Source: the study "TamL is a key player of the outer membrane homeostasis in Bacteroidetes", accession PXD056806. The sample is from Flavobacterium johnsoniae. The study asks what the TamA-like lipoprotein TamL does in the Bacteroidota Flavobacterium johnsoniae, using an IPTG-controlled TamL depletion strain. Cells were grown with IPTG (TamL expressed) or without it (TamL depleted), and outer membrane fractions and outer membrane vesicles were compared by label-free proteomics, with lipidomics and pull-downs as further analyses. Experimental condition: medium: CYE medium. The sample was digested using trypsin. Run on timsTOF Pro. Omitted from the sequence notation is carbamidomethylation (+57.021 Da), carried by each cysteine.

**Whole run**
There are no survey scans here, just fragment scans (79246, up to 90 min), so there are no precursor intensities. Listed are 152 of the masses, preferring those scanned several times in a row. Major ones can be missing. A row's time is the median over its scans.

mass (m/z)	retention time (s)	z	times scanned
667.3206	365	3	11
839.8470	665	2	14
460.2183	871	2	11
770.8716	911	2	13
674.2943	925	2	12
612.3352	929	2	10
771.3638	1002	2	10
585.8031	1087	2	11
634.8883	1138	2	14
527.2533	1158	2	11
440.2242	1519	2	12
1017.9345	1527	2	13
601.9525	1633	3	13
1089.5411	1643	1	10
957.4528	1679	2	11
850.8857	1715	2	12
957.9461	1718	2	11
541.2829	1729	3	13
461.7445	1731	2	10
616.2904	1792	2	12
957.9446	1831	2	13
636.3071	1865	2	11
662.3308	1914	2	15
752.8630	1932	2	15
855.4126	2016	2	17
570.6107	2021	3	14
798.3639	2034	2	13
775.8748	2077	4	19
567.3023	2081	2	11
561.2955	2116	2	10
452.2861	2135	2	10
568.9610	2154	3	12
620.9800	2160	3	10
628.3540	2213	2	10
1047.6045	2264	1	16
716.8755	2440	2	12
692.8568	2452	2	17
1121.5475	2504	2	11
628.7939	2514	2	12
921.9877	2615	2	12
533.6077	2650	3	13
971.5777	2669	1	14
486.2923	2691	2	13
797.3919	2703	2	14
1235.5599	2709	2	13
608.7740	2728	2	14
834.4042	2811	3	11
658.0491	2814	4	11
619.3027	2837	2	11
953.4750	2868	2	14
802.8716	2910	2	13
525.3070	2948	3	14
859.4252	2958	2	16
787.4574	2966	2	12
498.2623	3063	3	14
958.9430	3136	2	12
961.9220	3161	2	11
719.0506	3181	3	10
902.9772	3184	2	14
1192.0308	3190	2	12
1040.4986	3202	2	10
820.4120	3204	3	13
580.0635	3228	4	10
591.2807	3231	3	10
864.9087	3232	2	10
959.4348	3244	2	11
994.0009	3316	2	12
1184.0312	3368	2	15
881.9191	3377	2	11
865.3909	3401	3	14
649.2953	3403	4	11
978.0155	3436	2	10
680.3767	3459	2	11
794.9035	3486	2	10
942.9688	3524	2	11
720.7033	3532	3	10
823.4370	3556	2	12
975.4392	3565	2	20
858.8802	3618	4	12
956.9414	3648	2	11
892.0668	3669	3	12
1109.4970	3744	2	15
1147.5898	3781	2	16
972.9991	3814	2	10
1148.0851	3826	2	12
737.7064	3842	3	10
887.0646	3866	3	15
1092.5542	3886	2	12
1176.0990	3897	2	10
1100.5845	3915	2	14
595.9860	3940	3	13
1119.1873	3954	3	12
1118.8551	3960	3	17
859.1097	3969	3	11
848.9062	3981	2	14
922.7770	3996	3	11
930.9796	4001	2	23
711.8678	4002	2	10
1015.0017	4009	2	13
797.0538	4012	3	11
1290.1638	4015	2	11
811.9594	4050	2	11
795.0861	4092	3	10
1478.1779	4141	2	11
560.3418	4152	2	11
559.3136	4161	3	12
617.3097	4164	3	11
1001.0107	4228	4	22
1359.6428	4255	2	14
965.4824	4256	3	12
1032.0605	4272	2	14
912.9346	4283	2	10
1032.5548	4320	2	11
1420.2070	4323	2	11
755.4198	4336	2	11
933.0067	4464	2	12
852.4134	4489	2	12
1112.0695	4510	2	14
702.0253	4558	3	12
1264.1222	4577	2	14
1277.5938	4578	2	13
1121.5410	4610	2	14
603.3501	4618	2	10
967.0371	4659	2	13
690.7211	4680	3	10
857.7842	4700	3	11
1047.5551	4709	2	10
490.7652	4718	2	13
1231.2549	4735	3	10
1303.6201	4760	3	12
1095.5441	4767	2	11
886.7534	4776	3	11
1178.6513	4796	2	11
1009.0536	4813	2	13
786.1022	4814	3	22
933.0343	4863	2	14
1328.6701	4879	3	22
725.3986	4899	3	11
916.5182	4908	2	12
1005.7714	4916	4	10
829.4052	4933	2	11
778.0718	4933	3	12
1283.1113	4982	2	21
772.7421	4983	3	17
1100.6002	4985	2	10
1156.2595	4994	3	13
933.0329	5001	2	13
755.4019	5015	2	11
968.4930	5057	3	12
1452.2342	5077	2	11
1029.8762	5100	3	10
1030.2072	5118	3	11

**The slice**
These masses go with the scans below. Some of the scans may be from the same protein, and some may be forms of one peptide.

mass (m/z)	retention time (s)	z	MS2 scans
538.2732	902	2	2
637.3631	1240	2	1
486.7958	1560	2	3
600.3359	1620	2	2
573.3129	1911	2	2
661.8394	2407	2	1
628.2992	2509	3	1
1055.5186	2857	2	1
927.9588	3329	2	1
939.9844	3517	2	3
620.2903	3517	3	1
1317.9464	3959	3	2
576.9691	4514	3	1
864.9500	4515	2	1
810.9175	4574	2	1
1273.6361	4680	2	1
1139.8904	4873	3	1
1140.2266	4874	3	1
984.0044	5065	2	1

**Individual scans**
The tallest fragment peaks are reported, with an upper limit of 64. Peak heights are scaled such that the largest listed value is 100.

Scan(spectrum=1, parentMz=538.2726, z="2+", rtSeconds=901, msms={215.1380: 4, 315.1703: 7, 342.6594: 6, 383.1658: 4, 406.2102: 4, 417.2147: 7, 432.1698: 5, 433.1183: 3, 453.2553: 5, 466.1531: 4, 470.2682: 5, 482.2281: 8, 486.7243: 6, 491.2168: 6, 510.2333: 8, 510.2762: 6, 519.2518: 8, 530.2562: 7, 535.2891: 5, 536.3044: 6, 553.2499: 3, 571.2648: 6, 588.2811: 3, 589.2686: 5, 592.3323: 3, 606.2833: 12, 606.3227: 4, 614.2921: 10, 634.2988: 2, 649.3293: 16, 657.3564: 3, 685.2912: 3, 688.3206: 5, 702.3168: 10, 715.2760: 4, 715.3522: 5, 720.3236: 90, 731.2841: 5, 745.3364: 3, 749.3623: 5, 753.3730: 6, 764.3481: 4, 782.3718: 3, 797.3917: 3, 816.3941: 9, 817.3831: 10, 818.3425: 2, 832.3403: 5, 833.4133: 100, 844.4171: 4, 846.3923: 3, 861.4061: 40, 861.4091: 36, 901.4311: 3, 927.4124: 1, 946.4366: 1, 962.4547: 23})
Putative IDs: {"IEINSTENR": 0.99}
Source protein: DUF306 domain-containing protein (Fjoh_4623, A5FB06)
Peak labels: 215.1380 a_2+; 417.2147 y_7++; 432.1698 int(NSTE); 470.2682 b_4+; 519.2518 y_4+; 588.2811 y_5-H2O+; 589.2686 y_5-NH3+; 606.2833 y_5+; 702.3168 y_6-H2O+; 720.3236 y_6+; 816.3941 y_7-NH3+; 833.4133 y_7+; 901.4311 b_8+; 962.4547 y_8+

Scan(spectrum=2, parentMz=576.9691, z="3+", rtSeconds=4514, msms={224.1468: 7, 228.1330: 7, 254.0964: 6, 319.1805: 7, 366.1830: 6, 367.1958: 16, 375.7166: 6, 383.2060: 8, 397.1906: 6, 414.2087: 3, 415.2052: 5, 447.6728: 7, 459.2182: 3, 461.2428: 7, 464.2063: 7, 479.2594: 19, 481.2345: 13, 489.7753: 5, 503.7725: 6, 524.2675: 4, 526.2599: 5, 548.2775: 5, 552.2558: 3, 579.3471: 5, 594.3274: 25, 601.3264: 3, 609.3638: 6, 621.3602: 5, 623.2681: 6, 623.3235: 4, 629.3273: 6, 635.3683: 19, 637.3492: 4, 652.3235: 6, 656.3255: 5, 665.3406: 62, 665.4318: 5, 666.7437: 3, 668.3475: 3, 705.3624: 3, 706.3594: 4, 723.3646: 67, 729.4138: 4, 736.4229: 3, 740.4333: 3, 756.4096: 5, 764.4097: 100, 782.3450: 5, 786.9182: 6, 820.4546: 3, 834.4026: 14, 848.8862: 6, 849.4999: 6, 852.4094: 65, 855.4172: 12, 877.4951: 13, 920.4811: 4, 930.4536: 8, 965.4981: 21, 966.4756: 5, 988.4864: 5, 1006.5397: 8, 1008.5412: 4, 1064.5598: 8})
Putative IDs: {"LHDIWVLEELNGYK": 0.99}
Source protein: DUF306 domain-containing protein (Fjoh_4623, A5FB06)
Peak labels: 228.1330 int(LN); 366.1830 b_3+; 367.1958 y_3+; 461.2428 b_4-H2O+; 464.2063 y_4-NH3+; 479.2594 b_4+; 481.2345 y_4+; 503.7725 b_8++; 524.2675 y_9-NH3++; 552.2558 int(HDIW); 594.3274 y_5+; 637.3492 a_5+; 665.3406 b_5+; 705.3624 y_6-H2O+; 723.3646 y_6+; 764.4097 b_6+; 834.4026 y_7-H2O+; 849.4999 a_7+; 852.4094 y_7+; 877.4951 b_7+; 965.4981 y_8+; 1006.5397 b_8+; 1064.5598 y_9+

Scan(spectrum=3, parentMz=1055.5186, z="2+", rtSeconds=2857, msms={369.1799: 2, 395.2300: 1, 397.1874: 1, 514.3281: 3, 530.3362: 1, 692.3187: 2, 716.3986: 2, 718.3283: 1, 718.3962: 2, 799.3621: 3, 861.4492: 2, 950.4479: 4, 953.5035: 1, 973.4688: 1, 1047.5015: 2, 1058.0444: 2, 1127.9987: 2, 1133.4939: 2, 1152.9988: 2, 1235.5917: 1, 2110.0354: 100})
Putative IDs: {"VISTLMACPQGNKEGEFTK": 0.60}
Source protein: DUF306 domain-containing protein (Fjoh_4623, A5FB06), if the peptide is right
Peak labels: 395.2300 y_3+; 514.3281 b_5+; 692.3187 y_6-H2O+; 716.3986 b_7+; 973.4688 b_9+; 2110.0354 parent+

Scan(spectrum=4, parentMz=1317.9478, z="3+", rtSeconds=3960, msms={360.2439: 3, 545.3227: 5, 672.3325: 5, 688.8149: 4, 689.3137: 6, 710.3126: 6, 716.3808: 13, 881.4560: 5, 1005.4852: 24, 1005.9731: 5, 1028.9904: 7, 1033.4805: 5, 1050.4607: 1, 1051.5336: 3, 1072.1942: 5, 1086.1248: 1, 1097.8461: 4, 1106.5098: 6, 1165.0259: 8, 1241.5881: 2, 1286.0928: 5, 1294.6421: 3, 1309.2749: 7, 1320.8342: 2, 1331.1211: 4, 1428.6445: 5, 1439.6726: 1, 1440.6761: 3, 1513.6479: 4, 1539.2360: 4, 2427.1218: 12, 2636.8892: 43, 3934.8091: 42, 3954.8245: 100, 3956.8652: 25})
Putative IDs: {"QALQNSTTGSHNTAVGEEALAMNTSGSENTAYGNWALR": 0.60}
Source protein: Trimeric autotransporter adhesin (Fjoh_2050, A5FI90), if the peptide is right
Peak labels: 545.3227 y_4+; 716.3808 y_6+; 1005.4852 b_20++; 1051.5336 y_9+; 1106.5098 b_22++; 1286.0928 b_26++; 1294.6421 y_11+; 2427.1218 b_24+

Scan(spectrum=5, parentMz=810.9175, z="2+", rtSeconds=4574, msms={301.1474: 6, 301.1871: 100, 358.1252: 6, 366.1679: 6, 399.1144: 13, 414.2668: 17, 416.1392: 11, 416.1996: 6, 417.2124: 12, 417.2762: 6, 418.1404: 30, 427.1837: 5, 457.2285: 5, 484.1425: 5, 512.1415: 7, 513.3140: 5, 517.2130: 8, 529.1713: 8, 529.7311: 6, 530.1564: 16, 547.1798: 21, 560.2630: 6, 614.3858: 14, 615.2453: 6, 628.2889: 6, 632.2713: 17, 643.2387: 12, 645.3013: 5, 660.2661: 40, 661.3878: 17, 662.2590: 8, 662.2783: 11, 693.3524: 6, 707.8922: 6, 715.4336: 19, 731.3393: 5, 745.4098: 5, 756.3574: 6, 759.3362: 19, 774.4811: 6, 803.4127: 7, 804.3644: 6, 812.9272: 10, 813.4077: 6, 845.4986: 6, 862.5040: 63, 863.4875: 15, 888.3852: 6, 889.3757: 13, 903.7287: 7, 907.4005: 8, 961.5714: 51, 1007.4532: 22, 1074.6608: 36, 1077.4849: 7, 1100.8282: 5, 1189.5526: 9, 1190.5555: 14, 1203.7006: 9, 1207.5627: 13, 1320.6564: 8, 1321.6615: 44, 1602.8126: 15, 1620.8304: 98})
Putative IDs: {"MGNDEIVFTSLIPGK": 0.99}
Source protein: DUF306 domain-containing protein (Fjoh_4623, A5FB06)
Peak labels: 301.1871 y_3+; 414.2668 y_4+; 416.1392 int(GNDE); 418.1404 b_4+; 457.2285 int(DEIV); 529.1713 b_5-H2O+; 530.1564 b_5-NH3+; 547.1798 b_5+; 614.3858 y_6+; 632.2713 a_6+; 643.2387 b_6-NH3+; 660.2661 b_6+; 707.8922 y_13-H2O++; 715.4336 y_7+; 731.3393 a_7+; 745.4098 y_14++; 759.3362 b_7+; 862.5040 y_8+; 888.3852 b_8-H2O+; 889.3757 b_8-NH3+; 961.5714 y_9+; 1007.4532 b_9+; 1074.6608 y_10+; 1189.5526 b_11-H2O+; 1190.5555 b_11-NH3+; 1203.7006 y_11+; 1207.5627 b_11+; 1320.6564 b_12+; 1620.8304 parent+

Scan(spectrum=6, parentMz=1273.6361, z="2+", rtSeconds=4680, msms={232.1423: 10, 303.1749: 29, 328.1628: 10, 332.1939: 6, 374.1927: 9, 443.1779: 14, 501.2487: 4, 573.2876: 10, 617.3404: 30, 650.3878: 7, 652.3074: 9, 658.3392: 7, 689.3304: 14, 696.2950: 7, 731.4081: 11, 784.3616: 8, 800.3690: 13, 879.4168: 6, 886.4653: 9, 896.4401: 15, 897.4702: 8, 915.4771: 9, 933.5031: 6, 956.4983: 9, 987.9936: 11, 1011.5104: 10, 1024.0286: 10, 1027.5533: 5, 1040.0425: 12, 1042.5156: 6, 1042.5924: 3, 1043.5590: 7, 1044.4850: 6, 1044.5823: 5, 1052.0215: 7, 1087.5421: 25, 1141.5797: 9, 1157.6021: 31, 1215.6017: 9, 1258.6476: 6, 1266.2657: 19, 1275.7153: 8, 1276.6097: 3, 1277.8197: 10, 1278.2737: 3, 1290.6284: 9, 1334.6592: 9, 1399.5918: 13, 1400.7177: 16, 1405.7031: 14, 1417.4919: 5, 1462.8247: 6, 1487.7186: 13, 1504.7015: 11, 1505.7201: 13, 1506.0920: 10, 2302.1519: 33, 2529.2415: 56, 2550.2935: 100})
Putative IDs: {"MLQAGANNLLDFTDPSQISNLAGR": 0.99}
Source protein: TonB-dependent receptor (Fjoh_0249, A5FND5)
Peak labels: 232.1423 y_2+; 303.1749 y_3+; 328.1628 int(QAGA); 501.2487 b_5+; 617.3404 y_6+; 800.3690 b_8+; 896.4401 b_9-NH3+; 987.9936 y_18++; 1052.0215 y_20++; 1087.5421 y_21++; 1141.5797 b_11+; 1157.6021 y_11+; 1258.6476 y_12+; 1405.7031 y_13+; 1504.7015 b_14+; 2302.1519 y_22+

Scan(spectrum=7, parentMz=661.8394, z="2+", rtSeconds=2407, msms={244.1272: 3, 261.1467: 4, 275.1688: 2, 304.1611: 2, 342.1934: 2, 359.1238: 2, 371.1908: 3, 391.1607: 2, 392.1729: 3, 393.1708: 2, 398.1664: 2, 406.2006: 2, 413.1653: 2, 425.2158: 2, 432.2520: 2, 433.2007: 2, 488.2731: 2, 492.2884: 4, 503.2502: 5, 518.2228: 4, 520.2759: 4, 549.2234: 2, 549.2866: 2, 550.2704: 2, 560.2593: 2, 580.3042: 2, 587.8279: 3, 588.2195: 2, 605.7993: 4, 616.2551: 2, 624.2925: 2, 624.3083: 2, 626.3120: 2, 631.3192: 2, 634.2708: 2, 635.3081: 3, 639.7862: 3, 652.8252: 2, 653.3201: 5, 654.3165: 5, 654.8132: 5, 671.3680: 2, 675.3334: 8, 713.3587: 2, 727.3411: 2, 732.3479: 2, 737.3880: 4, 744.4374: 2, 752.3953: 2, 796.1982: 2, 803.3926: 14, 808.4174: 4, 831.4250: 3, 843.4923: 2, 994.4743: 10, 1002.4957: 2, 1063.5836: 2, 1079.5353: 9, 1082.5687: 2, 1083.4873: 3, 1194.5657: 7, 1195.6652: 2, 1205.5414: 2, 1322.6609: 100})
Putative IDs: none found

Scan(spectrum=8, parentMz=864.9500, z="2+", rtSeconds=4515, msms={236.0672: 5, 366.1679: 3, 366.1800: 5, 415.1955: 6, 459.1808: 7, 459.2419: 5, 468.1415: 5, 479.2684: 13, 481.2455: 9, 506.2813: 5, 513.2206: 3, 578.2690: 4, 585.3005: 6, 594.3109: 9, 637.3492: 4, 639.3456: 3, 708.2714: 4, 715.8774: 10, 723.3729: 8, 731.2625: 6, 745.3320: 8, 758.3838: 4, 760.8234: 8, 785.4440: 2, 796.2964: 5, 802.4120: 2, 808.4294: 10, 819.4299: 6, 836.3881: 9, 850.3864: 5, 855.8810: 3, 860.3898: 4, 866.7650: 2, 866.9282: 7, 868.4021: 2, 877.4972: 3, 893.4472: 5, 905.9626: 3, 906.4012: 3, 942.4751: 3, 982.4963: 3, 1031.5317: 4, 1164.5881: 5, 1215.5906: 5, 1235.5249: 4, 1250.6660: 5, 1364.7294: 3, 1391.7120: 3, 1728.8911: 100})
The same neutral mass as scan 2, in a different charge state and at about the same time. The peaks in common include that scan's b_3+, b_4+, b_7+, y_4+ and y_6+.
Putative IDs: {"LHDIWVLEELNGYK": 0.90}
Source protein: DUF306 domain-containing protein (Fjoh_4623, A5FB06)
Peak labels: 366.1800 b_3+; 479.2684 b_4+; 481.2455 y_4+; 723.3729 y_6+; 808.4294 y_13++; 877.4972 b_7+; 1250.6660 y_10+

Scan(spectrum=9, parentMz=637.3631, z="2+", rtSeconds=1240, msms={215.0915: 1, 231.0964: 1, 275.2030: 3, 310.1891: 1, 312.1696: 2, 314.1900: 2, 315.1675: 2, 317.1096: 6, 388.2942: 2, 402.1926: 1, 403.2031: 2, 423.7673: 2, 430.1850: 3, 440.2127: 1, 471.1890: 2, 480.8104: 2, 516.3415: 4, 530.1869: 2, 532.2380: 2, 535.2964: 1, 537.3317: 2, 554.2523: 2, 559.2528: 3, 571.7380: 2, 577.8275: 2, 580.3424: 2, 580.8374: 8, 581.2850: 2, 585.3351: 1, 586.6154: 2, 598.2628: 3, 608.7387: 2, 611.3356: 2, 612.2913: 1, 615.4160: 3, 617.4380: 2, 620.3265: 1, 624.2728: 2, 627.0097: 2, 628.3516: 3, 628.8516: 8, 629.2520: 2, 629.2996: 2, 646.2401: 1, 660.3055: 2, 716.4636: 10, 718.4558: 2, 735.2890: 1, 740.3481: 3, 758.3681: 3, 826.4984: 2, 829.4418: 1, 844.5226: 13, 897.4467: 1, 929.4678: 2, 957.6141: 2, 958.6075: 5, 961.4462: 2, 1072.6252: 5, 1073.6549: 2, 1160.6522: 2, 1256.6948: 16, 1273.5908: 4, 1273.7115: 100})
Putative IDs: {"NSDLQTVQIKK": 0.99}
Source protein: TonB-dependent receptor (Fjoh_0249, A5FND5)
Peak labels: 275.2030 y_2+; 317.1096 b_3+; 388.2942 y_3+; 430.1850 b_4+; 516.3415 y_4+; 580.3424 y_10++; 615.4160 y_5+; 628.3516 parent-H2O++; 628.8516 parent-NH3++; 716.4636 y_6+; 740.3481 b_7-H2O+; 758.3681 b_7+; 826.4984 y_7-H2O+; 844.5226 y_7+; 957.6141 y_8+; 1072.6252 y_9+; 1273.7115 parent+

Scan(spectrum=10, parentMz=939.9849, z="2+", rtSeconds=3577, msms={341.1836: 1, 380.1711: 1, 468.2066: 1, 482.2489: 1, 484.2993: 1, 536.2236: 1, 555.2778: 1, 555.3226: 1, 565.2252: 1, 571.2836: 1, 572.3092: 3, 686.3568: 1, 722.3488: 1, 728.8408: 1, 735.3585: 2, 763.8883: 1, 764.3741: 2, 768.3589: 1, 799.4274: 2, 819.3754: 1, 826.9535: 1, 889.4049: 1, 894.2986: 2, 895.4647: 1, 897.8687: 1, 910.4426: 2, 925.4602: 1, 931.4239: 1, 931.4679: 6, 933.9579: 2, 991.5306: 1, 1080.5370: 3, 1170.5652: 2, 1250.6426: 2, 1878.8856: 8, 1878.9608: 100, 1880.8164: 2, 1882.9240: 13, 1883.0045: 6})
Putative IDs: {"NDKLTGGLGLNYETLDR": 0.90}
Source protein: TonB-dependent receptor (Fjoh_0249, A5FND5)
Peak labels: 555.2778 b_5-NH3+; 572.3092 b_5+; 686.3568 b_7+; 799.4274 b_8+; 910.4426 y_7+; 931.4679 parent-NH3++; 1080.5370 y_9+; 1250.6426 y_11+; 1878.9608 parent+

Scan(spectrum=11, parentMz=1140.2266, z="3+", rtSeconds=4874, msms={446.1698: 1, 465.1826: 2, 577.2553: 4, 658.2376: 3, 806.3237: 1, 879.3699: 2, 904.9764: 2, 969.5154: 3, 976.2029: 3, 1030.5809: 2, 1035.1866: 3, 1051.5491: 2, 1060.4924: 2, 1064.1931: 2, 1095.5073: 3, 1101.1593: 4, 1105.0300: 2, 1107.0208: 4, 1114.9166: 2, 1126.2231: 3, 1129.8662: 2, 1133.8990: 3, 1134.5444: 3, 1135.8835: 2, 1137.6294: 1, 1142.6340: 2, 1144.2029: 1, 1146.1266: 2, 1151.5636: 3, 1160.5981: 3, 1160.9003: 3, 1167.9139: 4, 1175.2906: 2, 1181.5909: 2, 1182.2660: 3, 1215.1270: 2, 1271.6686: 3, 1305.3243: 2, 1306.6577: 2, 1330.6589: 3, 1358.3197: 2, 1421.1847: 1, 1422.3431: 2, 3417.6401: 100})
Putative IDs: {"NDSFLNDANNVLYESAYYNQWLLRPEIR as its M+1 isotope": 0.60}
Source protein: TonB-dependent receptor (Fjoh_0249, A5FND5), if the peptide is right
Peak labels: 446.1698 b_4-H2O+; 577.2553 b_5+; 806.3237 b_7+; 904.9764 y_14++; 1306.6577 y_21++; 1421.1847 y_23++; 3417.6401 parent+

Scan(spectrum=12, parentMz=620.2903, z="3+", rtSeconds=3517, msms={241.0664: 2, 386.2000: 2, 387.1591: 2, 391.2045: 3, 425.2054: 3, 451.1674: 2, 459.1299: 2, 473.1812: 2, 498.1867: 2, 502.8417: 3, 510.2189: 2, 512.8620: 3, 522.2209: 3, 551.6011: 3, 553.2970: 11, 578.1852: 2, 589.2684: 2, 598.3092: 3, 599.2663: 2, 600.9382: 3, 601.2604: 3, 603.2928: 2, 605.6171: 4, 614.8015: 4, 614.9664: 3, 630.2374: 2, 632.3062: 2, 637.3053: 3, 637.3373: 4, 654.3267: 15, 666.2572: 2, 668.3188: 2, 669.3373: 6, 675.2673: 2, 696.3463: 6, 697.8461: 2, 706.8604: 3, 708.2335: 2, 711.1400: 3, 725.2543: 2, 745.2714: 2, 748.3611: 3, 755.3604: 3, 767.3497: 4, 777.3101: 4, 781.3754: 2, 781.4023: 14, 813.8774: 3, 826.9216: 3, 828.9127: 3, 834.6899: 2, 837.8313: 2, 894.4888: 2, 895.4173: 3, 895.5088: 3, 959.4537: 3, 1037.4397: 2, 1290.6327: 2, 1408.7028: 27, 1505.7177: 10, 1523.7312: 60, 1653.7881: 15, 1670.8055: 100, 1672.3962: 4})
Putative IDs: {"GMFDTNGNQILDKYDK": 0.99}
Source protein: TonB-dependent receptor (Fjoh_0249, A5FND5)
Peak labels: 387.1591 int(TNGN); 391.2045 y_6++; 425.2054 y_3+; 451.1674 b_4+; 522.2209 int(DKYD); 553.2970 y_4+; 654.3267 y_11++; 666.2572 b_6+; 668.3188 y_5+; 696.3463 y_12-NH3++; 781.4023 y_6+; 894.4888 y_7+; 1290.6327 y_11-NH3+; 1408.7028 y_12+; 1505.7177 y_13-H2O+; 1523.7312 y_13+; 1653.7881 y_14-NH3+; 1670.8055 y_14+

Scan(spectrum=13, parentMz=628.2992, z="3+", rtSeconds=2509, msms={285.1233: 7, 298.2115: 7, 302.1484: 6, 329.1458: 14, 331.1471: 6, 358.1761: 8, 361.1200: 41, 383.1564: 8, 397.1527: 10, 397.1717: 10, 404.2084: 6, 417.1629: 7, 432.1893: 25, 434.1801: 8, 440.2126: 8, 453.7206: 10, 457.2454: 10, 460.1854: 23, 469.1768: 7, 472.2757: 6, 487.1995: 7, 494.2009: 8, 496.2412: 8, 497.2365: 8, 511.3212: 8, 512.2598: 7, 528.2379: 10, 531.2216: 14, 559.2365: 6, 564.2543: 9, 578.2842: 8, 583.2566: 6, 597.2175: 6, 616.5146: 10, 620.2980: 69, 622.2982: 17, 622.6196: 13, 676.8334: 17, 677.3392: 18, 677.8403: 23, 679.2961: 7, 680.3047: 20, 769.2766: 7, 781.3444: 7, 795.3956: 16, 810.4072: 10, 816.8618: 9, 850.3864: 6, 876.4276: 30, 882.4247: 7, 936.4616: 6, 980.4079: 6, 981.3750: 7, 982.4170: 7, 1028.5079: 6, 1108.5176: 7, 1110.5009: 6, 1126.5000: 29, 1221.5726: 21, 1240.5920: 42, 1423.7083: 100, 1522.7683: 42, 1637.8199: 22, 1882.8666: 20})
Putative IDs: {"MDNVAIIDSENYKGDAK": 0.90}
Source protein: TonB-dependent receptor (Fjoh_0249, A5FND5)
Peak labels: 298.2115 int(AII); 329.1458 int(DNV); 361.1200 b_3+; 432.1893 a_4+; 453.7206 y_8-H2O++; 460.1854 b_4+; 497.2365 y_9-H2O++; 531.2216 b_5+; 620.2980 y_11++; 622.2982 parent-H2O+++; 622.6196 parent-NH3+++; 676.8334 y_12++; 677.3392 y_12++ isotope; 677.8403 y_12++ 2nd isotope; 795.3956 y_7+; 810.4072 y_15-NH3++; 876.4276 y_16++; 1126.5000 y_10+; 1221.5726 y_11-H2O+; 1423.7083 y_13+; 1522.7683 y_14+

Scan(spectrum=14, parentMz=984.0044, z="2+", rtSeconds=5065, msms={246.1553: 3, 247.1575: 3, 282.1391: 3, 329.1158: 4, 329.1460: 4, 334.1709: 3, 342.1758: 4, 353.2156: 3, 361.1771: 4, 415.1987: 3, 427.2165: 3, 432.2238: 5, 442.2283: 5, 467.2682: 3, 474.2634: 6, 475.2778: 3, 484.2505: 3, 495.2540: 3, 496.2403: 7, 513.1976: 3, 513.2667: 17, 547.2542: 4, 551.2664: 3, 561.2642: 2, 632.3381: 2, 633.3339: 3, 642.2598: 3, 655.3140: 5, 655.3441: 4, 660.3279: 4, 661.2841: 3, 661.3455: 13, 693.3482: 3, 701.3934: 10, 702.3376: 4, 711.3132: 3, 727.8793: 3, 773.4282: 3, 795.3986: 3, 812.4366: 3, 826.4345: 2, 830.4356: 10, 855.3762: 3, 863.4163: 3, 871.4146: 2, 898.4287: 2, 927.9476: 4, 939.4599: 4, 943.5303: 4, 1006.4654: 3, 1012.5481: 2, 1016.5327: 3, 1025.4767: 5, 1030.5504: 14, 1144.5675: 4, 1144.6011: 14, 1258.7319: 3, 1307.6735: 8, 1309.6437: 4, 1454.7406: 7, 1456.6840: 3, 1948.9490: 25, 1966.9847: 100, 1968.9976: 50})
Putative IDs: {"LDVNAFYNSIENLIDAR": 0.90}
Source protein: TonB-dependent receptor (Fjoh_0249, A5FND5)
Peak labels: 246.1553 y_2+; 329.1460 int(DVN); 361.1771 y_3+; 432.2238 int(VNAF); 442.2283 b_4+; 474.2634 y_4+; 495.2540 b_5-H2O+; 496.2403 b_5-NH3+; 513.2667 b_5+; 632.3381 a_6+; 660.3279 b_6+; 701.3934 y_6+; 727.8793 y_12++; 812.4366 y_7-H2O+; 830.4356 y_7+; 943.5303 y_8+; 1006.4654 b_9-H2O+; 1012.5481 y_9-H2O+; 1030.5504 y_9+; 1144.6011 y_10+; 1307.6735 y_11+; 1454.7406 y_12+; 1966.9847 parent+

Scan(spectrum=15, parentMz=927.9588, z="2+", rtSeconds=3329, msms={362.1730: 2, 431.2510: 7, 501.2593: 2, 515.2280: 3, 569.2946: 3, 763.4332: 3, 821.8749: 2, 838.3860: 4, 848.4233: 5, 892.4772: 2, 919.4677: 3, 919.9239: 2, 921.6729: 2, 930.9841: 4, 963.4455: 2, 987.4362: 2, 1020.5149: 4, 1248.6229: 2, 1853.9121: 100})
Putative IDs: {"KDINTEFDETPYALAK": 0.60}
Source protein: Ankyrin (Fjoh_4067, A5FCJ6), if the peptide is right
Peak labels: 763.4332 y_7+; 848.4233 b_7+; 892.4772 y_8+; 963.4455 b_8+

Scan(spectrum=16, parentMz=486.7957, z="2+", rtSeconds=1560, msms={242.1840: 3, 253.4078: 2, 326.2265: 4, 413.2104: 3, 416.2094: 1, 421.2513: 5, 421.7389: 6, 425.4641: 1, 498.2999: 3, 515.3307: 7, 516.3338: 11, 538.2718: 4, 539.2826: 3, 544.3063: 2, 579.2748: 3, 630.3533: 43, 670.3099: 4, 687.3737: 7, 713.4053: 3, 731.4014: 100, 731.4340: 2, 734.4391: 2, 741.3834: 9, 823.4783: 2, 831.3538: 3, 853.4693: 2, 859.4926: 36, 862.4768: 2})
Putative IDs: {"IKTDINLR": 0.99}
Source protein: TonB-dependent receptor (Fjoh_0249, A5FND5)
Peak labels: 242.1840 b_2+; 421.2513 y_7-H2O++; 421.7389 y_7-NH3++; 498.2999 y_4-NH3+; 515.3307 y_4+; 630.3533 y_5+; 731.4014 y_6+; 859.4926 y_7+

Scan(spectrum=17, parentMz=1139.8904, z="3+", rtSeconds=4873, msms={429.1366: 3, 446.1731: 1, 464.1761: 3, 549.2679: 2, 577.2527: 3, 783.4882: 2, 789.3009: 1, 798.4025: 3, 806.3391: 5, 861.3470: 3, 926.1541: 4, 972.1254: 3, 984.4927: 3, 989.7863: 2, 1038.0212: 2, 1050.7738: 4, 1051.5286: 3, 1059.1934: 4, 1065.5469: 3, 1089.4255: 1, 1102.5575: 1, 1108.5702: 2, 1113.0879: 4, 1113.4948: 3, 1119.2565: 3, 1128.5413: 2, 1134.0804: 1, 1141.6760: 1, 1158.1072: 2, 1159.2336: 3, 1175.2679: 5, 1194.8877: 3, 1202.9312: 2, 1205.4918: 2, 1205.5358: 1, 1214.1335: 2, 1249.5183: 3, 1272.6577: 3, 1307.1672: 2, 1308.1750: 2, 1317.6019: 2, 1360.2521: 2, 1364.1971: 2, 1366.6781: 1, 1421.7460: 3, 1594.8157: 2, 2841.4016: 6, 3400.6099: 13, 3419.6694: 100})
Putative IDs: {"NDSFLNDANNVLYESAYYNQWLLRPEIR": 0.90}
Source protein: TonB-dependent receptor (Fjoh_0249, A5FND5)
Peak labels: 446.1731 b_4-H2O+; 464.1761 b_4+; 549.2679 a_5+; 577.2527 b_5+; 783.4882 y_6+; 789.3009 b_7-NH3+; 806.3391 b_7+; 1214.1335 y_19++; 1317.6019 b_12+; 1364.1971 y_22++; 1594.8157 y_26++; 2841.4016 y_23+

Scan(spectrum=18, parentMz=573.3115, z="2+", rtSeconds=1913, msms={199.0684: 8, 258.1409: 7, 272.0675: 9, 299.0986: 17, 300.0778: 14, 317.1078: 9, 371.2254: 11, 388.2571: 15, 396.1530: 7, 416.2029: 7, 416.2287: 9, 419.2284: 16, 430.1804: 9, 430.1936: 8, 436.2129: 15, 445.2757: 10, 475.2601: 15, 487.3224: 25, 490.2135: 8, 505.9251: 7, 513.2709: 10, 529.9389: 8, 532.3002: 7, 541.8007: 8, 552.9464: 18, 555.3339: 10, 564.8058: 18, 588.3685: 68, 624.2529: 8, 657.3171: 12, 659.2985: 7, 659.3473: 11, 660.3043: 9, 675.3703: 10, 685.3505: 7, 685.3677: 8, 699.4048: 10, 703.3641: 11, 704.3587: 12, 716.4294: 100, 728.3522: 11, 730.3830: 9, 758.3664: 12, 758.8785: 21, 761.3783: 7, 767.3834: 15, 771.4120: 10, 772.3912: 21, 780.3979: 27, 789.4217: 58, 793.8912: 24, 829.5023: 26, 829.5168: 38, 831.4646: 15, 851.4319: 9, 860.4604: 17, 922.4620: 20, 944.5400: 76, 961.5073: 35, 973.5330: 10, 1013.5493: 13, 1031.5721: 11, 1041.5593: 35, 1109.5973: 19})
Against scan 9, the neutral mass is about 128.10 Da lighter. Shared peaks include that scan's b_3+, b_4+ and b_7+. Moved by the same mass: that scan's y_5+ to 487.3224 (y_4+ here), y_6+ to 588.3685 (y_5+ here), y_7+ to 716.4294 (y_6+ here), y_8+ to 829.5168 (y_7+ here), y_9+ to 944.5400 (y_8+ here).
Putative IDs: {"NSDLQTVQIK": 0.99}
Source protein: TonB-dependent receptor (Fjoh_0249, A5FND5)
Peak labels: 299.0986 b_3-H2O+; 300.0778 b_3-NH3+; 317.1078 b_3+; 371.2254 y_3-NH3+; 388.2571 y_3+; 430.1936 b_4+; 487.3224 y_4+; 588.3685 y_5+; 659.2985 b_6+; 699.4048 y_6-NH3+; 716.4294 y_6+; 758.3664 b_7+; 829.5168 y_7+; 944.5400 y_8+; 1013.5493 y_9-H2O+; 1031.5721 y_9+
Further peaks fit a co-eluting peptide: ALTANSISVNR, 2+, precursor 573.31. Ions: 475.2601 y_4+; 789.4217 y_7+; 860.4604 y_8+; 961.5073 y_9+

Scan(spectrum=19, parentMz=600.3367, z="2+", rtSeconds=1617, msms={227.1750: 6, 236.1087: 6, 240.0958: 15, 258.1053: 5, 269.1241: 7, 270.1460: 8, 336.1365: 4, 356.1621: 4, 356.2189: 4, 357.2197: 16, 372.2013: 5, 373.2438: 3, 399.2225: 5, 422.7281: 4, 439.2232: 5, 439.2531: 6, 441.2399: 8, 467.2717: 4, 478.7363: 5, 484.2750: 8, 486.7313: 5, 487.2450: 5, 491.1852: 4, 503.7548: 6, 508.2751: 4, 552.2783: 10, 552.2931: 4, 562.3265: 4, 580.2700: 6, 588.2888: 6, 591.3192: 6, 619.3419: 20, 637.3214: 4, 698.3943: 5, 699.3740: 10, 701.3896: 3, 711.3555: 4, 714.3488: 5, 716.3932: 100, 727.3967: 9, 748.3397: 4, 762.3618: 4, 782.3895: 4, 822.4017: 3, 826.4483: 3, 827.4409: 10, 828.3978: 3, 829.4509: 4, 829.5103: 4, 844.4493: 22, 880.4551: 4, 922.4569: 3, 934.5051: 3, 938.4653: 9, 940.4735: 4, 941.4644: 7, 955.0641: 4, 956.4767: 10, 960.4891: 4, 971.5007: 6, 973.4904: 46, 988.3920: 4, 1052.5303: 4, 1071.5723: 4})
Putative IDs: {"LIEQPGNSITK": 0.99}
Source protein: Ankyrin (Fjoh_4067, A5FCJ6)
Peak labels: 227.1750 b_2+; 240.0958 int(EQ-H2O); 258.1053 int(EQ); 269.1241 int(PGN); 356.2189 b_3+; 422.7281 y_8++; 478.7363 y_9-NH3++; 484.2750 b_4+; 487.2450 y_9++; 619.3419 y_6+; 699.3740 y_7-NH3+; 716.3932 y_7+; 822.4017 b_8-NH3+; 826.4483 y_8-H2O+; 844.4493 y_8+; 934.5051 b_9-H2O+; 956.4767 y_9-NH3+; 973.4904 y_9+

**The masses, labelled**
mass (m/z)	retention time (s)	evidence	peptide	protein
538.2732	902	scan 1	IEINSTENR	DUF306 domain-containing protein (A5FB06)
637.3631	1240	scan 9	NSDLQTVQIKK	TonB-dependent receptor (A5FND5)
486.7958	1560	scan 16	IKTDINLR	TonB-dependent receptor (A5FND5)
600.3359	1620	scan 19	LIEQPGNSITK	Ankyrin (A5FCJ6)
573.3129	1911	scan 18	NSDLQTVQIK	TonB-dependent receptor (A5FND5)
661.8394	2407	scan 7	unknown	-
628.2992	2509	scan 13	MDNVAIIDSENYKGDAK	TonB-dependent receptor (A5FND5)
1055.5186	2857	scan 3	VISTLMACPQGNKEGEFTK (uncertain)	DUF306 domain-containing protein (A5FB06), if the peptide is right
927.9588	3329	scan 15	KDINTEFDETPYALAK (uncertain)	Ankyrin (A5FCJ6), if the peptide is right
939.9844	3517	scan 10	NDKLTGGLGLNYETLDR	TonB-dependent receptor (A5FND5)
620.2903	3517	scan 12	GMFDTNGNQILDKYDK	TonB-dependent receptor (A5FND5)
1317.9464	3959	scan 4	QALQNSTTGSHNTAVGEEALAMNTSGSENTAYGNWALR (uncertain)	Trimeric autotransporter adhesin (A5FI90), if the peptide is right
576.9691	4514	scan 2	LHDIWVLEELNGYK	DUF306 domain-containing protein (A5FB06)
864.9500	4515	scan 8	LHDIWVLEELNGYK	DUF306 domain-containing protein (A5FB06)
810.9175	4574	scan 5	MGNDEIVFTSLIPGK	DUF306 domain-containing protein (A5FB06)
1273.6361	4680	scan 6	MLQAGANNLLDFTDPSQISNLAGR	TonB-dependent receptor (A5FND5)
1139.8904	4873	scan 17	NDSFLNDANNVLYESAYYNQWLLRPEIR	TonB-dependent receptor (A5FND5)
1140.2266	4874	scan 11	NDSFLNDANNVLYESAYYNQWLLRPEIR as its M+1 isotope (uncertain)	TonB-dependent receptor (A5FND5), if the peptide is right
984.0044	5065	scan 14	LDVNAFYNSIENLIDAR	TonB-dependent receptor (A5FND5)

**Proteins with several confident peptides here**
- Scans 1, 2, 5 and 8: 3 peptides of DUF306 domain-containing protein (Fjoh_4623, A5FB06). These scans cover residues 55-69, 148-161 and 174-182 of its 257 residues. Scan 3 may belong here too.
- Scans 6, 9, 10, 12, 13, 14, 16, 17 and 18: 9 peptides of TonB-dependent receptor (Fjoh_0249, A5FND5). These scans cover residues 249-265, 296-323, 330-346, 488-504, 569-579, 604-611, 619-634 and 655-678 of its 688 residues. Scan 11 may belong here too.